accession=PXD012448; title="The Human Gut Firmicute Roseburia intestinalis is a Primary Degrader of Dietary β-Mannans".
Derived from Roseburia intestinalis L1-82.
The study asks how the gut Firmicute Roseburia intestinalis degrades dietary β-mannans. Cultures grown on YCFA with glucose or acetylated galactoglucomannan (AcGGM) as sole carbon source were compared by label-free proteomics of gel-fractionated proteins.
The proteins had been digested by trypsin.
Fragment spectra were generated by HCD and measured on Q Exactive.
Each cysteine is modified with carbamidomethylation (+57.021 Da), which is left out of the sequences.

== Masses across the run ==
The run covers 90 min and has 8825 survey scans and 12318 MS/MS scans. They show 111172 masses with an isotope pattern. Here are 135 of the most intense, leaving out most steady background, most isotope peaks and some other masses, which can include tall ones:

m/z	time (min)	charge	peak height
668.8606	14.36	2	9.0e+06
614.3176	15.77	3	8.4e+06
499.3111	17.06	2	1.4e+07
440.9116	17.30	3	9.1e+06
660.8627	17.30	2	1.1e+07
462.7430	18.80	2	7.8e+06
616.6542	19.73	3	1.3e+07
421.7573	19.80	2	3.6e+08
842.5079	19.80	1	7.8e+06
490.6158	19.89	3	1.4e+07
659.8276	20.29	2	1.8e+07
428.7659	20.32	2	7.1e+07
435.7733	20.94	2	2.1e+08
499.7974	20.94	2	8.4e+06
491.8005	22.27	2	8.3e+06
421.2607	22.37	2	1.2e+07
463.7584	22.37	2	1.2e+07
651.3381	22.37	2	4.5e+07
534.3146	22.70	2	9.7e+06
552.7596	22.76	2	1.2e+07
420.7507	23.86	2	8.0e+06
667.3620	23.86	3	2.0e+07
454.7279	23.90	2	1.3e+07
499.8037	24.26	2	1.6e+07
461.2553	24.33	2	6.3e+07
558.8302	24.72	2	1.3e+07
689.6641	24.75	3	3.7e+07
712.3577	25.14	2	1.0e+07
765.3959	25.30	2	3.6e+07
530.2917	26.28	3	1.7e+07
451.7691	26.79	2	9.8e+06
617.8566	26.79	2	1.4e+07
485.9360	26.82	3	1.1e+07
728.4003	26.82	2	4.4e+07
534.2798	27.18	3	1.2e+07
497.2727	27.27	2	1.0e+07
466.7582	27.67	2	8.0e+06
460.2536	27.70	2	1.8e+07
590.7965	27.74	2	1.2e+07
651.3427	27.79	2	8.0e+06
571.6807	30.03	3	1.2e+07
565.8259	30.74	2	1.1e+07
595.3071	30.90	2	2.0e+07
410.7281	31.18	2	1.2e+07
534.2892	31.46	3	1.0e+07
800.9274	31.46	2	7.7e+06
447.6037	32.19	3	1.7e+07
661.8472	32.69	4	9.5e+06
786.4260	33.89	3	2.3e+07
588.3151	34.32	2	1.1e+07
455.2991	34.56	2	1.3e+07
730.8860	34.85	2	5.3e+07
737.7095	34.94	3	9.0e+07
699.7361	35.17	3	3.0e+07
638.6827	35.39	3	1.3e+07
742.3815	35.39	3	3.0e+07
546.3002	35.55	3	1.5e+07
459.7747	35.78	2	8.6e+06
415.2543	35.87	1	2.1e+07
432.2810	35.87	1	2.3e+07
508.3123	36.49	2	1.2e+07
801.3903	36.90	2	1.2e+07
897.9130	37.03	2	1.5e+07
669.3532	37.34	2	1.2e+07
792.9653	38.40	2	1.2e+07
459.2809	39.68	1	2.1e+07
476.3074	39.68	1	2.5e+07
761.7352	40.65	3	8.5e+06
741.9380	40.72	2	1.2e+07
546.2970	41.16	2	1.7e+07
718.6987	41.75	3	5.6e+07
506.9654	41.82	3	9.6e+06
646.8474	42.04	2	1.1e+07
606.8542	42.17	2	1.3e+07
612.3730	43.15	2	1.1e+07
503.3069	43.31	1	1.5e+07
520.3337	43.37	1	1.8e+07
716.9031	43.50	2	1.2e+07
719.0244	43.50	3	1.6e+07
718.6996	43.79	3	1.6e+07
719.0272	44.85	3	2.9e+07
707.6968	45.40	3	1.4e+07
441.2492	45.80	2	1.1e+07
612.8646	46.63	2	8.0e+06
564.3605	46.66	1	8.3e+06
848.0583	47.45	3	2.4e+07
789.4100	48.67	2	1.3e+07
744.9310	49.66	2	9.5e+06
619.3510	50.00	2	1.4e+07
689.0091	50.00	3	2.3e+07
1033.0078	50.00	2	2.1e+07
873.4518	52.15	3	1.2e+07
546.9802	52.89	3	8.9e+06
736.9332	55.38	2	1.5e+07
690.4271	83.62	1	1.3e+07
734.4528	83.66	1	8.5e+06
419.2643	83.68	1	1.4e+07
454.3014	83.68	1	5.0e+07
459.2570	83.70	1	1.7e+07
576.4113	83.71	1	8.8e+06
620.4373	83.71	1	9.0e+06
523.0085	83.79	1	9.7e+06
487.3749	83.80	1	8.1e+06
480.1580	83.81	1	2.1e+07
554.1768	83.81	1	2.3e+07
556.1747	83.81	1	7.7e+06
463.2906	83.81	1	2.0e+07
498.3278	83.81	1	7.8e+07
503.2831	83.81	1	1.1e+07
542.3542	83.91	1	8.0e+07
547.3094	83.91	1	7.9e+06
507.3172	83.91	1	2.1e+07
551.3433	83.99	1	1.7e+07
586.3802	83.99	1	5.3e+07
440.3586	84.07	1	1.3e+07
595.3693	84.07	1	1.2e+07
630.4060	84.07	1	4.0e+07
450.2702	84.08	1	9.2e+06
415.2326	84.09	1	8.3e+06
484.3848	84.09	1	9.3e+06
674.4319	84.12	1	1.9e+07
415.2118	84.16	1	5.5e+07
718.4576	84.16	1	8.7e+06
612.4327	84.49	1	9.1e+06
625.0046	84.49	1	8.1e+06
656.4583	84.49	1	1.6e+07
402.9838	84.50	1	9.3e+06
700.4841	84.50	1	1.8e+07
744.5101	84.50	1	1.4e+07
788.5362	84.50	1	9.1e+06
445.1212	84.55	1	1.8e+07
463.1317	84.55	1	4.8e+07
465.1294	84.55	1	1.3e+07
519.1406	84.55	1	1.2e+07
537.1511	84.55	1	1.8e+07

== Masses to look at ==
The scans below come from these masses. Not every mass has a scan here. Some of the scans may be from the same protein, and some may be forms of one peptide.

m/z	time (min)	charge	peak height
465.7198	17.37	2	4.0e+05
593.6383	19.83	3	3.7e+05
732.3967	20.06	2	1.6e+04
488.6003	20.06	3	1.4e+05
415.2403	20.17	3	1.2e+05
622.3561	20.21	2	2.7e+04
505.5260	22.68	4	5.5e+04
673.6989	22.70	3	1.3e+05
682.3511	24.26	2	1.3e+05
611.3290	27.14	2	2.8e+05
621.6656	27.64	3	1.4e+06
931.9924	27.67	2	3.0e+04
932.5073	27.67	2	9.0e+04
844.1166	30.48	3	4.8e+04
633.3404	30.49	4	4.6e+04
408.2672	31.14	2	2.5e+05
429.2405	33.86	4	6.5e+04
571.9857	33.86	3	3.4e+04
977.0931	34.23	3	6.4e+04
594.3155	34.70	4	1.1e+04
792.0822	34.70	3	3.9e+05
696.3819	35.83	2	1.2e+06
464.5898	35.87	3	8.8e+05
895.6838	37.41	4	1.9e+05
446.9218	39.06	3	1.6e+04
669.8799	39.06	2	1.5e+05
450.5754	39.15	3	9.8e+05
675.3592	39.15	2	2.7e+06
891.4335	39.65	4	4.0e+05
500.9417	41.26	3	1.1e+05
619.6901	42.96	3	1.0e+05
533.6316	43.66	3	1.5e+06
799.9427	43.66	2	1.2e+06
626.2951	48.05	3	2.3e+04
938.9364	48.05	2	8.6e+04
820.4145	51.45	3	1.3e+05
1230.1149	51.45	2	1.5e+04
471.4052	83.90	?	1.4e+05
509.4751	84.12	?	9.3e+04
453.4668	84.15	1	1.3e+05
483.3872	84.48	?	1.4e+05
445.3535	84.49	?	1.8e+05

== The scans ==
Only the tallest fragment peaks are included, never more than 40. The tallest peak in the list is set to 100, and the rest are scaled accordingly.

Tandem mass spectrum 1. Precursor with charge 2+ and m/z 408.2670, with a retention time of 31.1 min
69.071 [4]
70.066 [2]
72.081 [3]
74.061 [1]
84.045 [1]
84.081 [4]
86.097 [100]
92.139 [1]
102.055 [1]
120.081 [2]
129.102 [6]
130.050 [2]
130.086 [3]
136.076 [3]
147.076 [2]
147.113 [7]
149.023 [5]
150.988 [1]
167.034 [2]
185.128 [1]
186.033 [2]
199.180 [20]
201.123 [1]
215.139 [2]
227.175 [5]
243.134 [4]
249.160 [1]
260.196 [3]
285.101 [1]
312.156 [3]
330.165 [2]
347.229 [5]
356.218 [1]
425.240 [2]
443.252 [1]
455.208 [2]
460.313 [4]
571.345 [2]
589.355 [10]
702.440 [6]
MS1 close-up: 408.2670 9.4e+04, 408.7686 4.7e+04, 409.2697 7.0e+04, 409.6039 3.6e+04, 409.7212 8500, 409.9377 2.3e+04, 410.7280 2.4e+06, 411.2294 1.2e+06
Proposed peptide: ILELSLK
Confidence: tentative
Other contenders: LLELSLK [tentative]
Source protein: Leucine Rich Repeat protein (ROSINTL182_07978, C7GDH7)
Peak assignments, taking the likeliest candidate: 84.045 (imm(E-H2O)), 84.081 (imm(K-NH3)), 86.097 (imm(L/I)), 102.055 (imm(E)), 129.102 (y1-H2O), 130.086 (y1-NH3), 147.113 (y1), 199.180 (a2), 201.123 (int. LS), 215.139 (int. LE-CO), 227.175 (b2), 243.134 (int. LE), 260.196 (y2), 312.156 (int. ELS-H2O), 330.165 (int. ELS), 347.229 (y3), 356.218 (b3), 443.252 (int. LELS), 460.313 (y4), 571.345 (y5-H2O), 589.355 (y5), 702.440 (y6)

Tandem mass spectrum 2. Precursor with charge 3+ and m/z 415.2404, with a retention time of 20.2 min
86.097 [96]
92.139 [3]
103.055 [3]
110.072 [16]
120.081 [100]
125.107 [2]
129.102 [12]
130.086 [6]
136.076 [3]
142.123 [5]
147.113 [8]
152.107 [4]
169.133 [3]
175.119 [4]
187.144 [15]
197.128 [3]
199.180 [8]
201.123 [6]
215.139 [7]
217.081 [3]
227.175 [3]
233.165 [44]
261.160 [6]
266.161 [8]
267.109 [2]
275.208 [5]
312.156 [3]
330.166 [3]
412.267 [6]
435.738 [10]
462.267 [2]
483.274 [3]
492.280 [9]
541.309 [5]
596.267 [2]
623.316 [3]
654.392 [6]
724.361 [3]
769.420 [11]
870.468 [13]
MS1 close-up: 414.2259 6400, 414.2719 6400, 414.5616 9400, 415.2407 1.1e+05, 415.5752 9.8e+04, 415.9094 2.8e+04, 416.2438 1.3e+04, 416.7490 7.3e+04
Proposed peptide: FILTDIEHKK
Confidence: firm
Other contenders: none
Source protein: Ribonuclease 3 (rnc, C7GEW3)
Peak assignments: 86.097 (imm(L/I)), 110.072 (imm(H)), 120.081 (imm(F)), 129.102 (y1-H2O), 130.086 (y1-NH3), 147.113 (y1), 187.144 (int. LT-CO), 197.128 (int. LT-H2O), 199.180 (int. IL-CO), 215.139 (int. LT), 217.081 (int. TD), 227.175 (int. IL), 233.165 (a2), 261.160 (b2), 266.161 (int. HK), 267.109 (int. EH), 275.208 (y2), 312.156 (int. LTD-H2O), 330.166 (int. LTD), 412.267 (y3), 435.738 (y7²⁺), 483.274 (y8-H2O²⁺), 492.280 (y8²⁺), 541.309 (y4), 654.392 (y5), 769.420 (y6), 870.468 (y7)

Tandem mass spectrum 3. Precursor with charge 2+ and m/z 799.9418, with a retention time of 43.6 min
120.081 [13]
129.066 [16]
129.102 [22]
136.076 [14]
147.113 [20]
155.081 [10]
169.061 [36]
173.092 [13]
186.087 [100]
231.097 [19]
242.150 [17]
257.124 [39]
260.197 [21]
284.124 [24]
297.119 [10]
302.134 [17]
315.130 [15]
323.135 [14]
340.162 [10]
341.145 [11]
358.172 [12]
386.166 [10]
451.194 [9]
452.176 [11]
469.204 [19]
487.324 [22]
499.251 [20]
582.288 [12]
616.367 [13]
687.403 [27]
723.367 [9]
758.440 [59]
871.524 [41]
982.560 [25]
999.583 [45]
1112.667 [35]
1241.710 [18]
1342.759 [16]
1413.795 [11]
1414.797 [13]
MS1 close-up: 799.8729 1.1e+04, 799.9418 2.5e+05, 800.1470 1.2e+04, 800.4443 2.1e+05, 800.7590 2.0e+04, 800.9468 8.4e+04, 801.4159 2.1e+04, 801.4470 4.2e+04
Proposed peptide: GQATEIQIAAENILK
Confidence: firm
Other contenders: none
Source protein: ATP-dependent Clp protease proteolytic subunit (clpP, C7GE01)
Peak assignments: 129.102 (y1-H2O), 147.113 (y1), 155.081 (int. AT-H2O), 169.061 (b2-NH3), 173.092 (int. AT), 186.087 (b2), 231.097 (int. TE), 242.150 (int. IQ), 257.124 (b3), 260.197 (y2), 284.124 (int. ATE-H2O), 297.119 (int. AEN-H2O), 302.134 (int. ATE), 315.130 (int. AEN), 340.162 (b4-H2O), 341.145 (b4-NH3), 358.172 (b4), 386.166 (int. AAEN), 469.204 (b5-H2O), 487.324 (y4), 582.288 (b6-H2O), 616.367 (y5), 687.403 (y6), 758.440 (y7), 871.524 (y8), 982.560 (y9-NH3), 999.583 (y9), 1112.667 (y10), 1241.710 (y11), 1342.759 (y12), 1413.795 (y13), 1414.797 (y13+i)

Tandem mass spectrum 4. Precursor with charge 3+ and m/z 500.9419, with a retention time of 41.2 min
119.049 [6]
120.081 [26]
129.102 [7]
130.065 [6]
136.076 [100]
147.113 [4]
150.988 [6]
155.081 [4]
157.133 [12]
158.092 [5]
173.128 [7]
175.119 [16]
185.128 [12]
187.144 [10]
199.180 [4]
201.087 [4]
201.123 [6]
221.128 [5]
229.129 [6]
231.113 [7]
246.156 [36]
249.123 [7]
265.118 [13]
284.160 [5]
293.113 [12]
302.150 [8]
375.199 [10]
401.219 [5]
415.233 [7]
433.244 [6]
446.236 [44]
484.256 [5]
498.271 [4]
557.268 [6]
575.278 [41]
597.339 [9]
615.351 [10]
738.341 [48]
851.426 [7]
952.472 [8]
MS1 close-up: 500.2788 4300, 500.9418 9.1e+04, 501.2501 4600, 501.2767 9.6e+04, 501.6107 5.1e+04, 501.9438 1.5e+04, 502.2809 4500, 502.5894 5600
Proposed peptide: no reliable match

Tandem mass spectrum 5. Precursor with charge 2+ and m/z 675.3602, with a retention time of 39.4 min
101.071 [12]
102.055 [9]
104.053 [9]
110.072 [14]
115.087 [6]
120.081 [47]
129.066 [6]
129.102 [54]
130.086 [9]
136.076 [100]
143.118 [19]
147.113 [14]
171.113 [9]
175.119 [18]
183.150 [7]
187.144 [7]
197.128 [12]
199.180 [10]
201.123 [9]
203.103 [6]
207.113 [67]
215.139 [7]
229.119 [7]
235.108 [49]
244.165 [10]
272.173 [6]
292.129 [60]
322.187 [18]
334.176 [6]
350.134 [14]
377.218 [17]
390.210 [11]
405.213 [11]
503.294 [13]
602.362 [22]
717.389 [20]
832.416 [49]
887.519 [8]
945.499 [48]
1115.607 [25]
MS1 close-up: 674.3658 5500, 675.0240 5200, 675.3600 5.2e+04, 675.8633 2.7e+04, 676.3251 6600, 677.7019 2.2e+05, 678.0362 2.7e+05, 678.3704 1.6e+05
Proposed peptide: AYGLIDDVITNR
Confidence: firm
Other contenders: none
Source protein: ATP-dependent Clp protease proteolytic subunit (clpP, C7GE01)
Peak assignments: 136.076 (imm(Y)), 143.118 (int. GL-CO), 171.113 (int. GL), 175.119 (y1), 187.144 (int. IT-CO), 197.128 (int. IT-H2O), 201.123 (int. ID-CO), 207.113 (a2), 215.139 (int. IT), 229.119 (int. ID), 235.108 (b2), 292.129 (b3), 334.176 (int. YGL), 377.218 (a4), 390.210 (y3), 405.213 (b4), 503.294 (y4), 602.362 (y5), 717.389 (y6), 832.416 (y7), 945.499 (y8), 1115.607 (y10)

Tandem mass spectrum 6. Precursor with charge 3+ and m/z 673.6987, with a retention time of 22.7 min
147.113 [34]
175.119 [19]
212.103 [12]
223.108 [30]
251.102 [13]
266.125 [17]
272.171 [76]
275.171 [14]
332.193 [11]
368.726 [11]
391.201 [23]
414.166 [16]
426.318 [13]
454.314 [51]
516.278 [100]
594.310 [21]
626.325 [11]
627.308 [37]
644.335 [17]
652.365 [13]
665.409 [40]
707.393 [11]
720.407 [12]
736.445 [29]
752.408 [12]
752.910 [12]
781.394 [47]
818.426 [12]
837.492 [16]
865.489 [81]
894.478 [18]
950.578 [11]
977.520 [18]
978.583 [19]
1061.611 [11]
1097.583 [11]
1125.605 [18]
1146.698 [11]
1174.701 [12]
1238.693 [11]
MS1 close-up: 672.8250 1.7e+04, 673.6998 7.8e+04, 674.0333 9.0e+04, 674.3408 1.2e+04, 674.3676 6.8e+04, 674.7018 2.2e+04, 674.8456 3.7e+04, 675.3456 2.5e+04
Proposed peptide: RLALPNAEIM(+15.99)IHQPSGGAK
Confidence: firm
Other contenders: none
Source protein: ATP-dependent Clp protease proteolytic subunit (clpP, C7GE01)
Peak assignments: 147.113 (y1), 212.103 (int. PN), 266.125 (int. HQ), 275.171 (y3), 332.193 (y4), 368.726 (b7²⁺), 391.201 (y8²⁺), 426.318 (a4), 454.314 (b4), 516.278 (y6), 626.325 (y7-H2O), 627.308 (y7-NH3), 644.335 (y7), 652.365 (precursor-CH4SO³⁺), 665.409 (b6), 736.445 (b7), 752.408 (b13²⁺), 752.910 (b13²⁺+i), 781.394 (y8), 837.492 (a8), 865.489 (b8), 894.478 (y9), 977.520 (y10-CH4SO), 1061.611 (b10-CH4SO), 1125.605 (b10), 1174.701 (b11-CH4SO), 1238.693 (b11)
Apparently also in the isolation window: SYYVQIGTSTTK, 2+, precursor 674.34. Ions: 251.102 (b2), 414.166 (b3), 594.310 (y6), 707.393 (y7), 1097.583 (y10)

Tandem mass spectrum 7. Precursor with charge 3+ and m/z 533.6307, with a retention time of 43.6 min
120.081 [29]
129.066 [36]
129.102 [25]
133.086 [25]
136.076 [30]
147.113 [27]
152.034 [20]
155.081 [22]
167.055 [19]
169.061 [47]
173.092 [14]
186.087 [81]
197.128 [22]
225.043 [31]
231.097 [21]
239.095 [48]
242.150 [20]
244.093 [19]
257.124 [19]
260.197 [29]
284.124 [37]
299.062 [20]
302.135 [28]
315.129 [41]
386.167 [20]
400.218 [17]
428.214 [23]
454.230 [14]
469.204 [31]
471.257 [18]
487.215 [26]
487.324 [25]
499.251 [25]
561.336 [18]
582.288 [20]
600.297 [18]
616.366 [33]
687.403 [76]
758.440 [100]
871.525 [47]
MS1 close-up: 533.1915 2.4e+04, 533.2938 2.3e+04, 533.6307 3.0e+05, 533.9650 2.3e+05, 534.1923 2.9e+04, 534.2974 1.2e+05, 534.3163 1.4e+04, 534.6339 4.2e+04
Same neutral mass as scan 3, in a different charge state and at about the same time. Shared peaks include scan 3's b3, y1, y2, y4, y5, y6, y7 and y8.
Proposed peptide: GQATEIQIAAENILK
Confidence: firm
Other contenders: none
Source protein: ATP-dependent Clp protease proteolytic subunit (clpP, C7GE01)
Peak assignments: 129.102 (y1-H2O), 147.113 (y1), 155.081 (int. AT-H2O), 169.061 (b2-NH3), 173.092 (int. AT), 186.087 (b2), 231.097 (int. TE), 242.150 (int. IQ), 244.093 (int. EN), 257.124 (b3), 260.197 (y2), 284.124 (int. ATE-H2O), 302.135 (int. ATE), 315.129 (int. AEN), 386.167 (int. AAEN), 428.214 (int. AENI), 469.204 (b5-H2O), 487.215 (b5), 487.324 (y4), 582.288 (b6-H2O), 600.297 (b6), 616.366 (y5), 687.403 (y6), 758.440 (y7), 871.525 (y8)

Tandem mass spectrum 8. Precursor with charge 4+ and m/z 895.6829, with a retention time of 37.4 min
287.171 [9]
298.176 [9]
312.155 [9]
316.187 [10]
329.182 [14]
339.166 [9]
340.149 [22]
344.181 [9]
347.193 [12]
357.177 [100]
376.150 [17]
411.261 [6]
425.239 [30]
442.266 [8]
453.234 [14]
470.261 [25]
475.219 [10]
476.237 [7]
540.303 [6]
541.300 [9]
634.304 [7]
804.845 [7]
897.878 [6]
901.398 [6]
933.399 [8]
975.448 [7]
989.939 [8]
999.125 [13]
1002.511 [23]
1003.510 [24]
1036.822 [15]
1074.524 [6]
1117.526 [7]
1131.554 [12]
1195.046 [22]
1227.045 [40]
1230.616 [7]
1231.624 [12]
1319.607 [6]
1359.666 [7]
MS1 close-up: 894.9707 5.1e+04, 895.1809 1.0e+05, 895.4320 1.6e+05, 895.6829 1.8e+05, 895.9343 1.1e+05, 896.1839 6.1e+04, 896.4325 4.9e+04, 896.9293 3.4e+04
Proposed peptide: LNEILAANTGKPYDVIAADTERDYYM(+15.99)SAEEAK via the M+2 peak
Confidence: fair
Other contenders: LNEILAAN(+0.98)TGKPYDVIAADTERDYYM(+15.99)SAEEAK via the M+1 peak [speculative]
Source protein: ATP-dependent Clp protease proteolytic subunit (clpP, C7GE01)
Peak assignments, taking the likeliest candidate: 287.171 (int. TGK), 329.182 (a3), 339.166 (b3-H2O), 340.149 (b3-NH3), 347.193 (y3), 357.177 (b3), 376.150 (int. PYD), 442.266 (a4), 453.234 (b4-NH3), 470.261 (b4), 475.219 (int. PYDV), 476.237 (y4), 634.304 (y6), 804.845 (y13²⁺), 897.878 (y15²⁺), 901.398 (y16-CH4SO²⁺), 933.399 (y16²⁺), 975.448 (y26³⁺), 989.939 (y17²⁺), 999.125 (y27³⁺), 1036.822 (y28³⁺), 1074.524 (y29³⁺), 1117.526 (y30³⁺), 1195.046 (y21-CH4SO²⁺), 1227.045 (y21²⁺), 1319.607 (y23²⁺)

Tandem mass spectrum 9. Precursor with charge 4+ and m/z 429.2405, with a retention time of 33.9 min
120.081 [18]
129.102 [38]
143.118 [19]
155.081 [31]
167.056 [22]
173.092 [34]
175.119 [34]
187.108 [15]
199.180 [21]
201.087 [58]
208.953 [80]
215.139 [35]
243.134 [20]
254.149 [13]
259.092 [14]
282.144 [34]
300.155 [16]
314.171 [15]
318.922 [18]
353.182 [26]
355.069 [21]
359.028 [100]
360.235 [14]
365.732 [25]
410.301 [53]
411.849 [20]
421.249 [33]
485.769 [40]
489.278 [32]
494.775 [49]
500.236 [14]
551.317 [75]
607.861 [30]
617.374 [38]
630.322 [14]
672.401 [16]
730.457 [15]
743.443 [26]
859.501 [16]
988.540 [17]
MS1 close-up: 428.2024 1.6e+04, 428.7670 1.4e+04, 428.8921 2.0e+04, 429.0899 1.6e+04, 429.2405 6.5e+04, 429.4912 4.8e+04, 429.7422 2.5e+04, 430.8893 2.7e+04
Proposed peptide: EAVAEILEEIKEGKR
Confidence: firm
Other contenders: none
Source protein: UDP-N-acetylmuramoyl-L-alanyl-D-glutamate--2,6-diaminopimelate ligase (murE, C7GD70)
Peak assignments: 173.092 (a2), 175.119 (y1), 201.087 (b2), 215.139 (int. EI-CO), 243.134 (int. EI), 259.092 (int. EE), 282.144 (b3-H2O), 300.155 (b3), 314.171 (int. AEI), 353.182 (b4-H2O), 360.235 (y3), 365.732 (y6²⁺), 421.249 (y7-H2O²⁺), 485.769 (y8-H2O²⁺), 489.278 (y4), 494.775 (y8²⁺), 500.236 (b5), 551.317 (y9²⁺), 607.861 (y10²⁺), 617.374 (y5), 730.457 (y6), 859.501 (y7), 988.540 (y8)

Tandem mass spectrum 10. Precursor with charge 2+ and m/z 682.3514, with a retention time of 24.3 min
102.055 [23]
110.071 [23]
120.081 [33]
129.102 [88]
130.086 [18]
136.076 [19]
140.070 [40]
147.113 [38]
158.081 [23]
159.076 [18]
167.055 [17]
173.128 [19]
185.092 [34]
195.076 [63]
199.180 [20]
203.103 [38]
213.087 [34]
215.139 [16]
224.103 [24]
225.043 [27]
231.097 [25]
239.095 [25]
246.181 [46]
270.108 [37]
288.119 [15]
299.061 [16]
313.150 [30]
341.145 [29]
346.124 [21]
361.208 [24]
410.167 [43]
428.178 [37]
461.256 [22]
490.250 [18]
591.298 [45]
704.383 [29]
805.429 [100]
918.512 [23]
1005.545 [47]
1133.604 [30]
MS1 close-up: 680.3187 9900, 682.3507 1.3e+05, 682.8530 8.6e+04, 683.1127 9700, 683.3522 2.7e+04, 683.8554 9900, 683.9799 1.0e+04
Proposed peptide: ETGASITLTEDVK
Confidence: firm
Other contenders: none
Source protein: Ornithine carbamoyltransferase (argF, C7G5Q1)
Peak assignments: 102.055 (a1), 129.102 (y1-H2O), 130.086 (y1-NH3), 147.113 (y1), 159.076 (int. TG), 203.103 (a2), 213.087 (b2-H2O), 215.139 (int. IT), 231.097 (b2), 246.181 (y2), 270.108 (b3-H2O), 288.119 (b3), 341.145 (b4-H2O), 346.124 (int. TED), 361.208 (y3), 428.178 (b5-H2O), 490.250 (y4), 591.298 (y5), 704.383 (y6), 805.429 (y7), 918.512 (y8), 1005.545 (y9), 1133.604 (y11)

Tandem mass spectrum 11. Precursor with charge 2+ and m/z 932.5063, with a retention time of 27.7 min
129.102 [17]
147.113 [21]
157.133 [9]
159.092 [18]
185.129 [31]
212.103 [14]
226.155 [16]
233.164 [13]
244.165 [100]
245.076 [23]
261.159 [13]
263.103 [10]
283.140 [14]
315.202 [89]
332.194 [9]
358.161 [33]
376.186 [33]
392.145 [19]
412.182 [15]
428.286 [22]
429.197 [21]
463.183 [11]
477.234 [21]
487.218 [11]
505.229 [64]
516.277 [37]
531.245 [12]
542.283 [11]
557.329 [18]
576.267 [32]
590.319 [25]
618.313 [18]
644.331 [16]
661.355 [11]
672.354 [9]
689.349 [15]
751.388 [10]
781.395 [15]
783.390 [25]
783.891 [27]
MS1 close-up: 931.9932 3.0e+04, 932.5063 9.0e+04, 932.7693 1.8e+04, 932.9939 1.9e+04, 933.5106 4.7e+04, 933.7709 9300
Proposed peptide: LALPNAEIM(+15.99)IHQPSGGAK via the M+1 peak
Confidence: good
Other contenders: none
Source protein: ATP-dependent Clp protease proteolytic subunit (clpP, C7GE01)
Peak assignments: 129.102 (y1-H2O), 147.113 (y1), 157.133 (a2), 185.129 (b2), 332.194 (y4), 516.277 (y6), 644.331 (y7), 751.388 (y15-CH4SO²⁺), 781.395 (y8), 783.390 (y15²⁺), 783.891 (y15²⁺+i)

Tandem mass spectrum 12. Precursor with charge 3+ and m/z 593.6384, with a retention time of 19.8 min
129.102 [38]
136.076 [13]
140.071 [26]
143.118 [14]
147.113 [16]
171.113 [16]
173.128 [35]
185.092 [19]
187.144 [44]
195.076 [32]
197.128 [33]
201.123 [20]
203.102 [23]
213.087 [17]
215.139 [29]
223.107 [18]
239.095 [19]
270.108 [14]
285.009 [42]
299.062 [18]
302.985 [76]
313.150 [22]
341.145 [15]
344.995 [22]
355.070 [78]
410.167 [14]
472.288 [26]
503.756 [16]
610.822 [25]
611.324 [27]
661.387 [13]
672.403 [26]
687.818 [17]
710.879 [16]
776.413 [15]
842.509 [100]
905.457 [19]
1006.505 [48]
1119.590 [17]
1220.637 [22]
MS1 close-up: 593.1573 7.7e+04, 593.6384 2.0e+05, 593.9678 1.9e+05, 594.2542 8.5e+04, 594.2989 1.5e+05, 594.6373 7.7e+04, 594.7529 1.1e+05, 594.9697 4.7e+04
Against scan 10, the neutral mass is about 415.21 Da heavier. The peaks in common include scan 10's y1. Moved by the same mass: that scan's y2 to 661.387 (y6 here), y3 to 776.413 (y7 here), y4 to 905.457 (y8 here), y5 to 1006.505 (y9 here), y6 to 1119.590 (y10 here).
Proposed peptide: ETGASITLTEDVKEGTK
Confidence: firm
Other contenders: none
Source protein: Ornithine carbamoyltransferase (argF, C7G5Q1)
Peak assignments: 129.102 (y1-H2O), 147.113 (y1), 203.102 (a2), 213.087 (b2-H2O), 270.108 (b3-H2O), 341.145 (b4-H2O), 503.756 (y9²⁺), 610.822 (y11²⁺), 611.324 (y11²⁺+i), 661.387 (y6), 710.879 (y13²⁺), 776.413 (y7), 905.457 (y8), 1006.505 (y9), 1119.590 (y10), 1220.637 (y11)

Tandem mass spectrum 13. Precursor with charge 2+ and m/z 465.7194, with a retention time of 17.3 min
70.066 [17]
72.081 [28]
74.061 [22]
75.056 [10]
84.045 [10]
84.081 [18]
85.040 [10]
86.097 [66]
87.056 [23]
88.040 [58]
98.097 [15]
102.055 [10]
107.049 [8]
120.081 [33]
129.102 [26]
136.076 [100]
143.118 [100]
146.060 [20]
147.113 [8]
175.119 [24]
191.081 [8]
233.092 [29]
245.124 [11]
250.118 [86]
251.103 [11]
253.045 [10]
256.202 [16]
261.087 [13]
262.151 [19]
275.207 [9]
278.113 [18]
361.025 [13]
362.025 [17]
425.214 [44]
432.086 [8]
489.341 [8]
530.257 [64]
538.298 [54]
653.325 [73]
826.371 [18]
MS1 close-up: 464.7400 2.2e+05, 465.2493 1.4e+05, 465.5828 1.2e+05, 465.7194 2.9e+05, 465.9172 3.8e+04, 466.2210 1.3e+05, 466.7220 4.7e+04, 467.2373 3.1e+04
Proposed peptide: NYDIYSR
Confidence: firm
Other contenders: none
Source protein: ATP-dependent Clp protease proteolytic subunit (clpP, C7GE01)
Peak assignments: 86.097 (imm(L/I)), 87.056 (a1), 88.040 (imm(D)), 136.076 (imm(Y)), 175.119 (y1), 233.092 (int. YS-H2O), 245.124 (y2-NH3), 250.118 (a2), 251.103 (int. YS), 261.087 (b2-NH3), 262.151 (y2), 278.113 (b2), 425.214 (y3), 538.298 (y4), 653.325 (y5)

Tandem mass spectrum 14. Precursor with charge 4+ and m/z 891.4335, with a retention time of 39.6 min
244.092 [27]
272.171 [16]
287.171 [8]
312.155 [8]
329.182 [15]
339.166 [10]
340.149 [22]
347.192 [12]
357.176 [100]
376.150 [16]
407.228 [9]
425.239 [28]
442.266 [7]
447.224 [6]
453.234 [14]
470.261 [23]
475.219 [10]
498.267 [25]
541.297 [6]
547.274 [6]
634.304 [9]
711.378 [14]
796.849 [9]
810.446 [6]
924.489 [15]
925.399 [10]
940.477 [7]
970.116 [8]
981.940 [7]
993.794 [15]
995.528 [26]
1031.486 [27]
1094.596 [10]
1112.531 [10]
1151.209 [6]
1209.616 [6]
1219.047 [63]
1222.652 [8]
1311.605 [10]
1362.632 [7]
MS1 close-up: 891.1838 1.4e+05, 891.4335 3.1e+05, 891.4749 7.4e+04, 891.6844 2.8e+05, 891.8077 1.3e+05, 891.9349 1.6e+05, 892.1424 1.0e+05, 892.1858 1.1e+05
Proposed peptide: LNEILAANTGKPYDVIAADTERDYYMSAEEAK via the M+1 peak
Confidence: fair
Other contenders: LNEILAAN(+0.98)TGKPYDVIAADTERDYYMSAEEAK [speculative]
Source protein: ATP-dependent Clp protease proteolytic subunit (clpP, C7GE01)
Peak assignments, taking the likeliest candidate: 244.092 (int. NE), 287.171 (int. TGK), 329.182 (a3), 339.166 (b3-H2O), 340.149 (b3-NH3), 347.192 (y3), 357.176 (b3), 376.150 (int. PYD), 442.266 (a4), 453.234 (b4-NH3), 470.261 (b4), 475.219 (int. PYDV), 547.274 (y5), 634.304 (y6), 796.849 (y13²⁺), 925.399 (y16²⁺), 970.116 (y26³⁺), 981.940 (y17²⁺), 993.794 (y27³⁺), 1219.047 (y21²⁺), 1311.605 (y23²⁺)

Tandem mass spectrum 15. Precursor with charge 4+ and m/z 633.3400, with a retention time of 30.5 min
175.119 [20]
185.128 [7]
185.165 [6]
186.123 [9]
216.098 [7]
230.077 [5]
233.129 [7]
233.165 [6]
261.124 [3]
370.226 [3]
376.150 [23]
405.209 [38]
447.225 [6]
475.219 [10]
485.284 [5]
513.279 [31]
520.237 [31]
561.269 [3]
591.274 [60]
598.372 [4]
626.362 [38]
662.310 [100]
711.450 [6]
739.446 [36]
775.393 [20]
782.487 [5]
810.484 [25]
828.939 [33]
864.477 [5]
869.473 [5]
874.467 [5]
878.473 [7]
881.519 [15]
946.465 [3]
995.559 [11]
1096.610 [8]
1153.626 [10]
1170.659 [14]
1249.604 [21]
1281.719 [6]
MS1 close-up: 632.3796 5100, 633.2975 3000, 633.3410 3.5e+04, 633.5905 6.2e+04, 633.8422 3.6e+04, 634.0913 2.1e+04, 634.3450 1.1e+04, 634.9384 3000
Proposed peptide: RLNEILAANTGKPYDVIAADTER
Confidence: firm
Other contenders: none
Source protein: ATP-dependent Clp protease proteolytic subunit (clpP, C7GE01)
Peak assignments: 175.119 (y1), 185.128 (int. LA), 186.123 (int. GK), 216.098 (int. NT), 233.129 (int. PY-CO), 261.124 (int. PY), 370.226 (b6²⁺), 376.150 (int. PYD), 405.209 (y3), 475.219 (int. PYDV), 485.284 (a4), 513.279 (b4), 520.237 (y4), 591.274 (y5), 626.362 (b5), 662.310 (y6), 711.450 (a6), 739.446 (b6), 775.393 (y7), 782.487 (a7), 810.484 (b7), 828.939 (b15²⁺), 869.473 (b16-H2O²⁺), 874.467 (y8), 878.473 (b16²⁺), 881.519 (b8), 995.559 (b9), 1096.610 (b10), 1153.626 (b11), 1249.604 (y11), 1281.719 (b12)

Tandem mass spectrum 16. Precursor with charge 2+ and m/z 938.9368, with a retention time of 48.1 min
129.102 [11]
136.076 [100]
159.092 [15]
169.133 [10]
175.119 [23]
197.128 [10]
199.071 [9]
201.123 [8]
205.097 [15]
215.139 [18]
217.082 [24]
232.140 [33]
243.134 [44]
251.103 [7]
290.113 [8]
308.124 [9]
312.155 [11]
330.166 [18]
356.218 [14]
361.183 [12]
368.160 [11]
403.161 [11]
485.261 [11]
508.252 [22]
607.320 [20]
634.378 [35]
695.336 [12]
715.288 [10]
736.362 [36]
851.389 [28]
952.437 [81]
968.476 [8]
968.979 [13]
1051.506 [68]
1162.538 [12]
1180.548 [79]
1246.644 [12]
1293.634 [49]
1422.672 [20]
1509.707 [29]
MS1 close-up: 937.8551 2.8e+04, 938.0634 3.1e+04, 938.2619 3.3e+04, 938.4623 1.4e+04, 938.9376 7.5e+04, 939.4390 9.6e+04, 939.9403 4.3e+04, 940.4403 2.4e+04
Proposed peptide: FGYSELEVTDEVFEGR
Confidence: firm
Other contenders: none
Source protein: Ornithine carbamoyltransferase (argF, C7G5Q1)
Peak assignments: 136.076 (imm(Y)), 175.119 (y1), 199.071 (int. SE-H2O), 201.123 (int. VT), 205.097 (b2), 215.139 (int. EL-CO), 217.082 (int. SE), 232.140 (y2), 243.134 (int. EL), 251.103 (int. YS), 290.113 (int. GYS-H2O), 308.124 (int. GYS), 312.155 (int. SEL-H2O), 330.166 (int. SEL), 361.183 (y3), 368.160 (b3), 508.252 (y4), 607.320 (y5), 736.362 (y6), 851.389 (y7), 952.437 (y8), 1051.506 (y9), 1162.538 (y10-H2O), 1180.548 (y10), 1293.634 (y11), 1422.672 (y12), 1509.707 (y13)

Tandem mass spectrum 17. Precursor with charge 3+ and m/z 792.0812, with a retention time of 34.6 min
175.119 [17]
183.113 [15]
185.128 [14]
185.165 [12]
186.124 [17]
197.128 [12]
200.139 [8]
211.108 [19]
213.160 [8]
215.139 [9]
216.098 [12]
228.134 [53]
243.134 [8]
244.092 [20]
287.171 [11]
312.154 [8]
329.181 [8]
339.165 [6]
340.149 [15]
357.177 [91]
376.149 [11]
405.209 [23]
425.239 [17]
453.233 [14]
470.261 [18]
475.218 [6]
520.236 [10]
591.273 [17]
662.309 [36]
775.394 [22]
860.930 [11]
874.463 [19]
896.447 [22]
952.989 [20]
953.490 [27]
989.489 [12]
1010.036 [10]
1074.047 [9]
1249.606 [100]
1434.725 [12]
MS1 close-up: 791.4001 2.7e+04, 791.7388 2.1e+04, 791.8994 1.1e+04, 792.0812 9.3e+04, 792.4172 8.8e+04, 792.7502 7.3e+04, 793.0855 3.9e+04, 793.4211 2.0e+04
Compared with scan 15, the neutral mass is about 156.11 Da lighter. The peaks in common include scan 15's y1, y3, y4, y5, y6, y7, y8 and y11. Shifted by that mass: that scan's b4 to 357.177 (b3 here), b5 to 470.261 (b4 here).
Proposed peptide: LNEILAANTGKPYDVIAADTER
Confidence: firm
Other contenders: none
Source protein: ATP-dependent Clp protease proteolytic subunit (clpP, C7GE01)
Peak assignments: 175.119 (y1), 185.128 (int. LA), 185.165 (int. VI-CO), 186.124 (int. GK), 200.139 (a2), 211.108 (b2-NH3), 213.160 (int. VI), 215.139 (int. EI-CO), 216.098 (int. NT), 228.134 (b2), 243.134 (int. EI), 244.092 (int. NE), 287.171 (int. TGK), 329.181 (a3), 339.165 (b3-H2O), 340.149 (b3-NH3), 357.177 (b3), 376.149 (int. PYD), 405.209 (y3), 453.233 (b4-NH3), 470.261 (b4), 475.218 (int. PYDV), 520.236 (y4), 591.273 (y5), 662.309 (y6), 775.394 (y7), 860.930 (y16²⁺), 874.463 (y8), 896.447 (y17²⁺), 952.989 (y18²⁺), 953.490 (y18²⁺+i), 989.489 (y9), 1074.047 (y20²⁺), 1249.606 (y11), 1434.725 (y13)

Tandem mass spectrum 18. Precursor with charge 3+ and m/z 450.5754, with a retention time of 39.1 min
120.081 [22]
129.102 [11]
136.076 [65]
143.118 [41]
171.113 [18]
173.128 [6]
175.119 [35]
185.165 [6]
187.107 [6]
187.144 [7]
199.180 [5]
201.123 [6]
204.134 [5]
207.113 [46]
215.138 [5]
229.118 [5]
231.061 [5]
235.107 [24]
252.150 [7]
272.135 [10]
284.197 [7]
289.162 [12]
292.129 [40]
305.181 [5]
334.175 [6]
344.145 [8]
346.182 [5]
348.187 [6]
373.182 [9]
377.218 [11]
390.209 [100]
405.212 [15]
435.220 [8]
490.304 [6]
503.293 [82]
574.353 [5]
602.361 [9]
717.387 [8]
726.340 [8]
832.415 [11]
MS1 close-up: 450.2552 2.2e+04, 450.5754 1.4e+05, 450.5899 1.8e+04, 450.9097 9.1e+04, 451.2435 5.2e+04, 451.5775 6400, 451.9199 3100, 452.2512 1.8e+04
The same neutral mass as scan 5, at another charge and at about the same time. Shared peaks include that scan's b3, b4, y1, y3, y4, y5, y6 and y7.
Proposed peptide: AYGLIDDVITNR
Confidence: firm
Other contenders: none
Source protein: ATP-dependent Clp protease proteolytic subunit (clpP, C7GE01)
Peak assignments: 136.076 (imm(Y)), 143.118 (int. GL-CO), 171.113 (int. GL), 175.119 (y1), 187.144 (int. IT-CO), 201.123 (int. ID-CO), 207.113 (a2), 215.138 (int. IT), 229.118 (int. ID), 231.061 (int. DD), 235.107 (b2), 252.150 (y4²⁺), 272.135 (y2-NH3), 284.197 (int. GLI), 289.162 (y2), 292.129 (b3), 334.175 (int. YGL), 344.145 (int. IDD), 373.182 (y3-NH3), 377.218 (a4), 390.209 (y3), 405.212 (b4), 503.293 (y4), 602.361 (y5), 717.387 (y6), 832.415 (y7)

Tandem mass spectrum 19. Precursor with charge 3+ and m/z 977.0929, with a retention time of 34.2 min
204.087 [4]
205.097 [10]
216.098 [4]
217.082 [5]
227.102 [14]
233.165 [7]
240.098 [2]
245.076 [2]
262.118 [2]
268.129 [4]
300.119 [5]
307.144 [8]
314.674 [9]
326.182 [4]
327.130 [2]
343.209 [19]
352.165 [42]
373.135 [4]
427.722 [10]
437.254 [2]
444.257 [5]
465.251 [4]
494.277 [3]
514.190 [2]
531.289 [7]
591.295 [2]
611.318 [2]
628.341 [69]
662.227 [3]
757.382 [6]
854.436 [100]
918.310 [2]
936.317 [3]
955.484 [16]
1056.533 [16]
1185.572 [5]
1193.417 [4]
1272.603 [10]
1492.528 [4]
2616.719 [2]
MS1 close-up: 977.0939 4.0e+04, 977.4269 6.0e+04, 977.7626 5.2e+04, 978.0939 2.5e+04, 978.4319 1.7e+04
Proposed peptide: GFFIGSGDSGADSSDEQSETTPEPSTPAR
Confidence: good
Other contenders: none
Source protein: Uncharacterized protein (ROSINTL182_05343, C7G634)
Peak assignments: 205.097 (b2), 216.098 (int. QS), 217.082 (int. SE), 227.102 (int. PE), 245.076 (int. DE), 314.674 (y6²⁺), 326.182 (y3-NH3), 343.209 (y3), 352.165 (b3), 373.135 (int. DEQ), 427.722 (y8²⁺), 437.254 (a4), 444.257 (y4), 465.251 (b4), 531.289 (y5), 591.295 (b6-H2O), 611.318 (y6-NH3), 628.341 (y6), 757.382 (y7), 854.436 (y8), 955.484 (y9), 1056.533 (y10), 1185.572 (y11), 1272.603 (y12)

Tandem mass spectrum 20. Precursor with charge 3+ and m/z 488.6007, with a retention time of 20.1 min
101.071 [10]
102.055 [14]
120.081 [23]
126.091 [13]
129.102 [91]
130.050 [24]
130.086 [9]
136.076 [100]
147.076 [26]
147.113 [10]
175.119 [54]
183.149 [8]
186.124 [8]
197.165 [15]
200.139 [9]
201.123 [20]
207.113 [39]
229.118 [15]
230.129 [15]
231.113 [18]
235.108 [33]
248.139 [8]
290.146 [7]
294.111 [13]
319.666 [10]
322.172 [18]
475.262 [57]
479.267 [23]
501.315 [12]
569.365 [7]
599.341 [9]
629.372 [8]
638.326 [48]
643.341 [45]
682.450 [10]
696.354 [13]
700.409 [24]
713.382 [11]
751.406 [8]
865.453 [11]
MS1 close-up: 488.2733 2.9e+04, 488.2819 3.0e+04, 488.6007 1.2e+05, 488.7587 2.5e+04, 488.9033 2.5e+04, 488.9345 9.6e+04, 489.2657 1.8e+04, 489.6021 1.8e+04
Proposed peptide: KLDIENLYGKDR
Confidence: firm
Other contenders: none
Source protein: Leucine Rich Repeat protein (ROSINTL182_07978, C7GDH7)
Peak assignments: 102.055 (imm(E)), 136.076 (imm(Y)), 175.119 (y1), 290.146 (y2), 319.666 (y5²⁺), 475.262 (y4), 599.341 (b5), 638.326 (y5), 696.354 (b6-NH3), 713.382 (b6), 751.406 (y6), 865.453 (y7)

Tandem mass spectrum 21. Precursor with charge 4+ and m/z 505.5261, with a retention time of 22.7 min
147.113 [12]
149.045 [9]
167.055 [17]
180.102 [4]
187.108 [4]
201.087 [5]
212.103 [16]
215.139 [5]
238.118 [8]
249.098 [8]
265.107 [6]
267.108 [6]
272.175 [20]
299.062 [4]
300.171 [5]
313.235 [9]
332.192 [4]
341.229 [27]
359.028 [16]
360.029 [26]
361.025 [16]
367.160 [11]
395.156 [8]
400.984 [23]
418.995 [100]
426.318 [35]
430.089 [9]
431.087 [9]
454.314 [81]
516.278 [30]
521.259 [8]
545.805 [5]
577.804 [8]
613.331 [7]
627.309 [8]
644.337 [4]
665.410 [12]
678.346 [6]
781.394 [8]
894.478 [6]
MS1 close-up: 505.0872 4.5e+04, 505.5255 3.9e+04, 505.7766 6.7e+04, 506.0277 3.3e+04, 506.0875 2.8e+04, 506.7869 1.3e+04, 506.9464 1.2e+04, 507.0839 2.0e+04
Same neutral mass as scan 6, in a different charge state and at about the same time. Recurring here: that scan's b4, b6, y1, y4, y6, y7, y8 and y9.
Proposed peptide: RLALPNAEIM(+15.99)IHQPSGGAK
Confidence: firm
Other contenders: none
Source protein: ATP-dependent Clp protease proteolytic subunit (clpP, C7GE01)
Peak assignments: 147.113 (y1), 313.235 (a3), 332.192 (y4), 341.229 (b3), 426.318 (a4), 454.314 (b4), 516.278 (y6), 521.259 (y10²⁺), 545.805 (y11-CH4SO²⁺), 577.804 (y11²⁺), 627.309 (y7-NH3), 644.337 (y7), 665.410 (b6), 781.394 (y8), 894.478 (y9)

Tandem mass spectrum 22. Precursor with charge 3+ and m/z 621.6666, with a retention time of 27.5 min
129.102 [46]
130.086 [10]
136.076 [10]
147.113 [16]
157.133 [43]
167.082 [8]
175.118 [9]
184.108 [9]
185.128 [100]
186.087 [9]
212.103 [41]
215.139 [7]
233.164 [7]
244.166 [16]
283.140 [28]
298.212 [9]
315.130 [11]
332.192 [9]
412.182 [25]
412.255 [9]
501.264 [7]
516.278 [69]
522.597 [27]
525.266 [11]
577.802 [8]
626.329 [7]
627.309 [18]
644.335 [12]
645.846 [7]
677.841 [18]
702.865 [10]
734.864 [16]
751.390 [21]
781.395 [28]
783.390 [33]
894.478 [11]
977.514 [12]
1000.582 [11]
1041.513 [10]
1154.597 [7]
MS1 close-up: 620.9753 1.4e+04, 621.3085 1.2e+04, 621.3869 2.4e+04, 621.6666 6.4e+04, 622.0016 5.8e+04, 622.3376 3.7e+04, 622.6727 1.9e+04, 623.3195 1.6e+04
Compared with scan 6, this peptide measures about 156.10 Da lighter. Shared peaks include that scan's y1, y4, y6, y7, y8 and y9. Shifted by that mass: that scan's b4 to 298.212 (b3 here).
Proposed peptide: LALPNAEIM(+15.99)IHQPSGGAK
Confidence: firm
Other contenders: none
Source protein: ATP-dependent Clp protease proteolytic subunit (clpP, C7GE01)
Peak assignments: 129.102 (y1-H2O), 130.086 (y1-NH3), 147.113 (y1), 157.133 (a2), 184.108 (int. PN-CO), 185.128 (b2), 186.087 (int. NA), 212.103 (int. PN), 283.140 (int. PNA), 298.212 (b3), 315.130 (int. NAE), 332.192 (y4), 412.182 (int. PNAE), 516.278 (y6), 522.597 (y15³⁺), 525.266 (int. PNAEI), 577.802 (y11²⁺), 626.329 (y7-H2O), 627.309 (y7-NH3), 644.335 (y7), 645.846 (y13-CH4SO²⁺), 677.841 (y13²⁺), 702.865 (y14-CH4SO²⁺), 734.864 (y14²⁺), 751.390 (y15-CH4SO²⁺), 781.395 (y8), 783.390 (y15²⁺), 894.478 (y9), 977.514 (y10-CH4SO), 1041.513 (y10), 1154.597 (y11)

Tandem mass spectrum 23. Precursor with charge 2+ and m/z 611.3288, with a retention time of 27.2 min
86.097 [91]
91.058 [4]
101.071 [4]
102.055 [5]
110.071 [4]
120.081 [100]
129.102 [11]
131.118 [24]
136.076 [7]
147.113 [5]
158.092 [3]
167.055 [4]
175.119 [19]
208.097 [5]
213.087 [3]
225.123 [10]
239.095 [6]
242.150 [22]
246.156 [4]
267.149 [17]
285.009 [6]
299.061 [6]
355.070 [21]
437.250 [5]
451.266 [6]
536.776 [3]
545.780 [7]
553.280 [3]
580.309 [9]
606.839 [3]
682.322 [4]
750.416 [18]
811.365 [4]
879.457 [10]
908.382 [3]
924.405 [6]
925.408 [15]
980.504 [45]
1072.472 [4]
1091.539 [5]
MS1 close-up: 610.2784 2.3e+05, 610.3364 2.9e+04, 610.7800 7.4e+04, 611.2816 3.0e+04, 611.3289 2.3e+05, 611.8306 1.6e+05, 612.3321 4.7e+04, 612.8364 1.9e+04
Proposed peptide: IQTEGIEYLR
Confidence: firm
Other contenders: none
Source protein: Leucine Rich Repeat protein (ROSINTL182_07978, C7GDH7)
Peak assignments: 86.097 (imm(L/I)), 101.071 (imm(Q)), 102.055 (imm(E)), 136.076 (imm(Y)), 158.092 (y1-NH3), 175.119 (y1), 225.123 (b2-NH3), 242.150 (b2), 451.266 (y3), 545.780 (y9-H2O²⁺), 580.309 (y4), 750.416 (y6), 879.457 (y7), 980.504 (y8), 1091.539 (y9-NH3)

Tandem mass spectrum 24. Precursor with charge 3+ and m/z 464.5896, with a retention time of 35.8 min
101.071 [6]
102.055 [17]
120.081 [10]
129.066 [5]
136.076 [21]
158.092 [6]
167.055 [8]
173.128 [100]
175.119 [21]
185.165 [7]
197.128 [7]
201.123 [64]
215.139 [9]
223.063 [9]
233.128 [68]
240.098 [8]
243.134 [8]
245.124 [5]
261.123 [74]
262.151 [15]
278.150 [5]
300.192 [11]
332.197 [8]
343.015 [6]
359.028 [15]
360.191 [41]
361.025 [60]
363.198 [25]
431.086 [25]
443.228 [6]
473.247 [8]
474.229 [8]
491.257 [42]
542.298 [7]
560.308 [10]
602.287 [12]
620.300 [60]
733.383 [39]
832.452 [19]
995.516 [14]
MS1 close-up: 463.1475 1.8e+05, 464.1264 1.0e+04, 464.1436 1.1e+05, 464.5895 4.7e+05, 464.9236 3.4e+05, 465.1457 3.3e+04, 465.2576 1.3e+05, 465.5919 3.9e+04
Proposed peptide: SLVPYVIEQTSR
Confidence: firm
Other contenders: none
Source protein: ATP-dependent Clp protease proteolytic subunit (clpP, C7GE01)
Peak assignments: 101.071 (imm(Q)), 102.055 (imm(E)), 136.076 (imm(Y)), 158.092 (y1-NH3), 173.128 (a2), 175.119 (y1), 197.128 (int. VP), 201.123 (b2), 215.139 (int. IE-CO), 233.128 (int. PY-CO), 243.134 (int. IE), 245.124 (y2-NH3), 261.123 (int. PY), 262.151 (y2), 300.192 (b3), 360.191 (int. VPY), 363.198 (y3), 473.247 (y4-H2O), 474.229 (y4-NH3), 491.257 (y4), 542.298 (b5-H2O), 560.308 (b5), 602.287 (y5-H2O), 620.300 (y5), 733.383 (y6), 832.452 (y7), 995.516 (y8)

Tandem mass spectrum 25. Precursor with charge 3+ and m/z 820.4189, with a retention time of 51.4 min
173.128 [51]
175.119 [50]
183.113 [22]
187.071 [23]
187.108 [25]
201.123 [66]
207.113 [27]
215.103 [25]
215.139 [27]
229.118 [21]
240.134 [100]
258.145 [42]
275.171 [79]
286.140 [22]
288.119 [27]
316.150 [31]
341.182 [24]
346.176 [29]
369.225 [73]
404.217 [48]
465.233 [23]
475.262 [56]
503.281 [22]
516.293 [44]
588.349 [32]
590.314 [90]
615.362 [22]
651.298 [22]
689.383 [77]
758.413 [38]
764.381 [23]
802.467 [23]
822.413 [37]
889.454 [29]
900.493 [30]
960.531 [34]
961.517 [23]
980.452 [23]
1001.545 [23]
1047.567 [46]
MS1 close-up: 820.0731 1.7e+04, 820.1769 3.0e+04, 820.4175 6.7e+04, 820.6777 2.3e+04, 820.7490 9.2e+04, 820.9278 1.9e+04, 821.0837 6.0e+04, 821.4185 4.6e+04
Proposed peptide: VTYTGELSEVDAFSGTIVSVEKQ
Confidence: good
Other contenders: none
Source protein: DUF1344 domain-containing protein (RIL182_03191, C7G741)
Peak assignments: 173.128 (a2), 183.113 (b2-H2O), 187.071 (int. GE), 187.108 (int. VS), 201.123 (b2), 215.103 (int. VD), 215.139 (int. TI), 229.118 (int. EV), 258.145 (y2-NH3), 275.171 (y2), 286.140 (int. VDA), 288.119 (int. TGE), 316.150 (int. SEV), 346.176 (b3-H2O), 404.217 (y3), 465.233 (b4), 503.281 (y4), 590.314 (y5), 651.298 (b6), 689.383 (y6), 764.381 (b7), 802.467 (y7), 960.531 (y9), 980.452 (b9), 1047.567 (y10)

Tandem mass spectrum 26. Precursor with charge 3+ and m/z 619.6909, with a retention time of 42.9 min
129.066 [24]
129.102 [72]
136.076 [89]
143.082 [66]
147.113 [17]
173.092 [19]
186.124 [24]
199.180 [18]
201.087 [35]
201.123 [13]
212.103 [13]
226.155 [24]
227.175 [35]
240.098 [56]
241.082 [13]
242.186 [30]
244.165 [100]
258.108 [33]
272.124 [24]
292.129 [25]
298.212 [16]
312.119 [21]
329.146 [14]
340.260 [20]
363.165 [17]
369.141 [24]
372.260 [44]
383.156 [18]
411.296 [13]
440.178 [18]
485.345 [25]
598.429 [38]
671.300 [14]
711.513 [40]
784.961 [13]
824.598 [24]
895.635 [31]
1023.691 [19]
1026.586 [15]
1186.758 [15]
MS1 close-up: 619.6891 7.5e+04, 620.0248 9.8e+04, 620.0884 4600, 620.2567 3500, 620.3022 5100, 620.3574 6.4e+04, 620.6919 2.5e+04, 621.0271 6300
Proposed peptide: AAEQEAAYQALLLLKPK
Confidence: firm
Other contenders: none
Source protein: Ribonuclease 3 (rnc, C7GEW3)
Peak assignments: 129.102 (y1-H2O), 136.076 (imm(Y)), 143.082 (b2), 147.113 (y1), 173.092 (int. AE-CO), 199.180 (int. LL-CO), 201.087 (int. AE), 226.155 (y2-H2O), 227.175 (int. LL), 240.098 (int. EQ-H2O), 242.186 (int. LK), 244.165 (y2), 258.108 (int. EQ), 272.124 (b3), 292.129 (int. YQ), 298.212 (int. ALL), 329.146 (int. AEQ), 340.260 (int. LLL), 363.165 (int. AYQ), 372.260 (y3), 383.156 (b4-NH3), 411.296 (int. ALLL), 485.345 (y4), 598.429 (y5), 671.300 (b7), 711.513 (y6), 784.961 (y14-NH3²⁺), 824.598 (y7), 895.635 (y8), 1023.691 (y9), 1186.758 (y10)

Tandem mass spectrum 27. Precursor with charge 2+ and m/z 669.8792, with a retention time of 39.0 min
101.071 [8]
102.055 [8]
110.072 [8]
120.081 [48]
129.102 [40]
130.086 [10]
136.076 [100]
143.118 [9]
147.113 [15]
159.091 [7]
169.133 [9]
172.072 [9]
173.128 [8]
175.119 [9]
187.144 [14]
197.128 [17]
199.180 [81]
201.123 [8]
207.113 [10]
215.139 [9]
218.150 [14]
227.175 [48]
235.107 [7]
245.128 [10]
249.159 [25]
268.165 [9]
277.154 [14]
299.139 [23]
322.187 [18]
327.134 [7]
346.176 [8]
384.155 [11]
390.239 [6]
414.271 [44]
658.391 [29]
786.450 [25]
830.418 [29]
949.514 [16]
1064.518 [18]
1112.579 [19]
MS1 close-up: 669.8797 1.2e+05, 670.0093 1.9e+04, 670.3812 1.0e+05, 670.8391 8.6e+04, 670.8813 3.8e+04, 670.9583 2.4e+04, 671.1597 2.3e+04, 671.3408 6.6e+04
Proposed peptide: IIYYGAPFPVAK
Confidence: firm
Other contenders: none
Source protein: Cof-like hydrolase (ywpJ, C7GAW6)
Peak assignments: 120.081 (imm(F)), 129.102 (y1-H2O), 130.086 (y1-NH3), 136.076 (imm(Y)), 147.113 (y1), 169.133 (int. PV-CO), 197.128 (int. PV), 199.180 (a2), 201.123 (y2-NH3), 218.150 (y2), 227.175 (b2), 245.128 (int. PF), 249.159 (int. IY-CO), 268.165 (int. PVA), 277.154 (int. IY), 299.139 (int. YY-CO), 327.134 (int. YY), 384.155 (int. YYG), 390.239 (b3), 414.271 (y4), 658.391 (y6), 786.450 (y8), 949.514 (y9), 1112.579 (y10)

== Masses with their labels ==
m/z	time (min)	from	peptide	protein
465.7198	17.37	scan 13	NYDIYSR	clpP
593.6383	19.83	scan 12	ETGASITLTEDVKEGTK	argF
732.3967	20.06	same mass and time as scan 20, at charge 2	KLDIENLYGKDR	Leucine Rich Repeat protein (C7GDH7)
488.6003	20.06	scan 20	KLDIENLYGKDR	Leucine Rich Repeat protein (C7GDH7)
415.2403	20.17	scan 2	FILTDIEHKK	rnc
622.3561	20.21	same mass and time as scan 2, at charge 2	FILTDIEHKK	rnc
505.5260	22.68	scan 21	RLALPNAEIM(+15.99)IHQPSGGAK	clpP
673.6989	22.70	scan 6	RLALPNAEIM(+15.99)IHQPSGGAK	clpP
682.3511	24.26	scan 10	ETGASITLTEDVK	argF
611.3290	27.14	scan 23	IQTEGIEYLR	Leucine Rich Repeat protein (C7GDH7)
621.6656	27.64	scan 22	LALPNAEIM(+15.99)IHQPSGGAK	clpP
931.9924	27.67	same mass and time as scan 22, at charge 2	LALPNAEIM(+15.99)IHQPSGGAK	clpP
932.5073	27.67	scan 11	LALPNAEIM(+15.99)IHQPSGGAK via the M+1 peak	clpP
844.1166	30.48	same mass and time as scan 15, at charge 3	RLNEILAANTGKPYDVIAADTER	clpP
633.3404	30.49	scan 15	RLNEILAANTGKPYDVIAADTER	clpP
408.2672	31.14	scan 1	ILELSLK (I or L uncertain)	Leucine Rich Repeat protein (C7GDH7)
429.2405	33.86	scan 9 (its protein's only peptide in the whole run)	EAVAEILEEIKEGKR	murE (rests on one peptide)
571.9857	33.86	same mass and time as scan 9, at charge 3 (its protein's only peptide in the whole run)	EAVAEILEEIKEGKR	murE (rests on one peptide)
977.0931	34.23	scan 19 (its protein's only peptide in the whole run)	GFFIGSGDSGADSSDEQSETTPEPSTPAR	Uncharacterized protein (C7G634) (rests on one peptide)
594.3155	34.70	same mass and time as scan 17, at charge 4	LNEILAANTGKPYDVIAADTER	clpP
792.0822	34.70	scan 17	LNEILAANTGKPYDVIAADTER	clpP
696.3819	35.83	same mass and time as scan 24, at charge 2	SLVPYVIEQTSR	clpP
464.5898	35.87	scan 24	SLVPYVIEQTSR	clpP
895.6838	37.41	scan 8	LNEILAANTGKPYDVIAADTERDYYM(+15.99)SAEEAK via the M+2 peak (uncertain)	clpP
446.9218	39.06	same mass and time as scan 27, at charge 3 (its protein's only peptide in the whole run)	IIYYGAPFPVAK	ywpJ (rests on one peptide)
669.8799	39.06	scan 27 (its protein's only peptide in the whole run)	IIYYGAPFPVAK	ywpJ (rests on one peptide)
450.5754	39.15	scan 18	AYGLIDDVITNR	clpP
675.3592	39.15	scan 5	AYGLIDDVITNR	clpP
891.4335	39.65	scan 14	LNEILAANTGKPYDVIAADTERDYYMSAEEAK via the M+1 peak (uncertain)	clpP
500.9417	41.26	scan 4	unlabelled	-
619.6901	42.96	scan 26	AAEQEAAYQALLLLKPK	rnc
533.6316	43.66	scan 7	GQATEIQIAAENILK	clpP
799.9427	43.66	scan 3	GQATEIQIAAENILK	clpP
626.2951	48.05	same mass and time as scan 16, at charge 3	FGYSELEVTDEVFEGR	argF
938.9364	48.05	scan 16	FGYSELEVTDEVFEGR	argF
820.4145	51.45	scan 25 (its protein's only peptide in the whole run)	VTYTGELSEVDAFSGTIVSVEKQ	DUF1344 domain-containing protein (C7G741) (rests on one peptide)
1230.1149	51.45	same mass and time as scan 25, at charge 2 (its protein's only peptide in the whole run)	VTYTGELSEVDAFSGTIVSVEKQ	DUF1344 domain-containing protein (C7G741) (rests on one peptide)
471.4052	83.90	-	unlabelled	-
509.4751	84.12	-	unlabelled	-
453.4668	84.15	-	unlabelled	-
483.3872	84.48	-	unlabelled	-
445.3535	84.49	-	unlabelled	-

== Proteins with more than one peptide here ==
- Scans 1, 20 and 23: 3 peptides of Leucine Rich Repeat protein (ROSINTL182_07978, C7GDH7). These scans cover residues 199-208, 299-310 and 324-330 of its 926 residues.
- Scans 2 and 26: 2 peptides of Ribonuclease 3 (rnc, C7GEW3). These scans cover residues 144-153 and 211-227 of its 228 residues.
- Scans 3, 5, 6, 7, 8, 11, 13, 14, 15, 17, 18, 21, 22 and 24: 9 peptides of ATP-dependent Clp protease proteolytic subunit (clpP, C7GE01). These scans cover residues 2-13, 17-23, 112-145 and 149-193 of its 193 residues.
- Scans 10, 12 and 16: 3 peptides of Ornithine carbamoyltransferase (argF, C7G5Q1). These scans cover residues 245-261 and 329-344 of its 369 residues.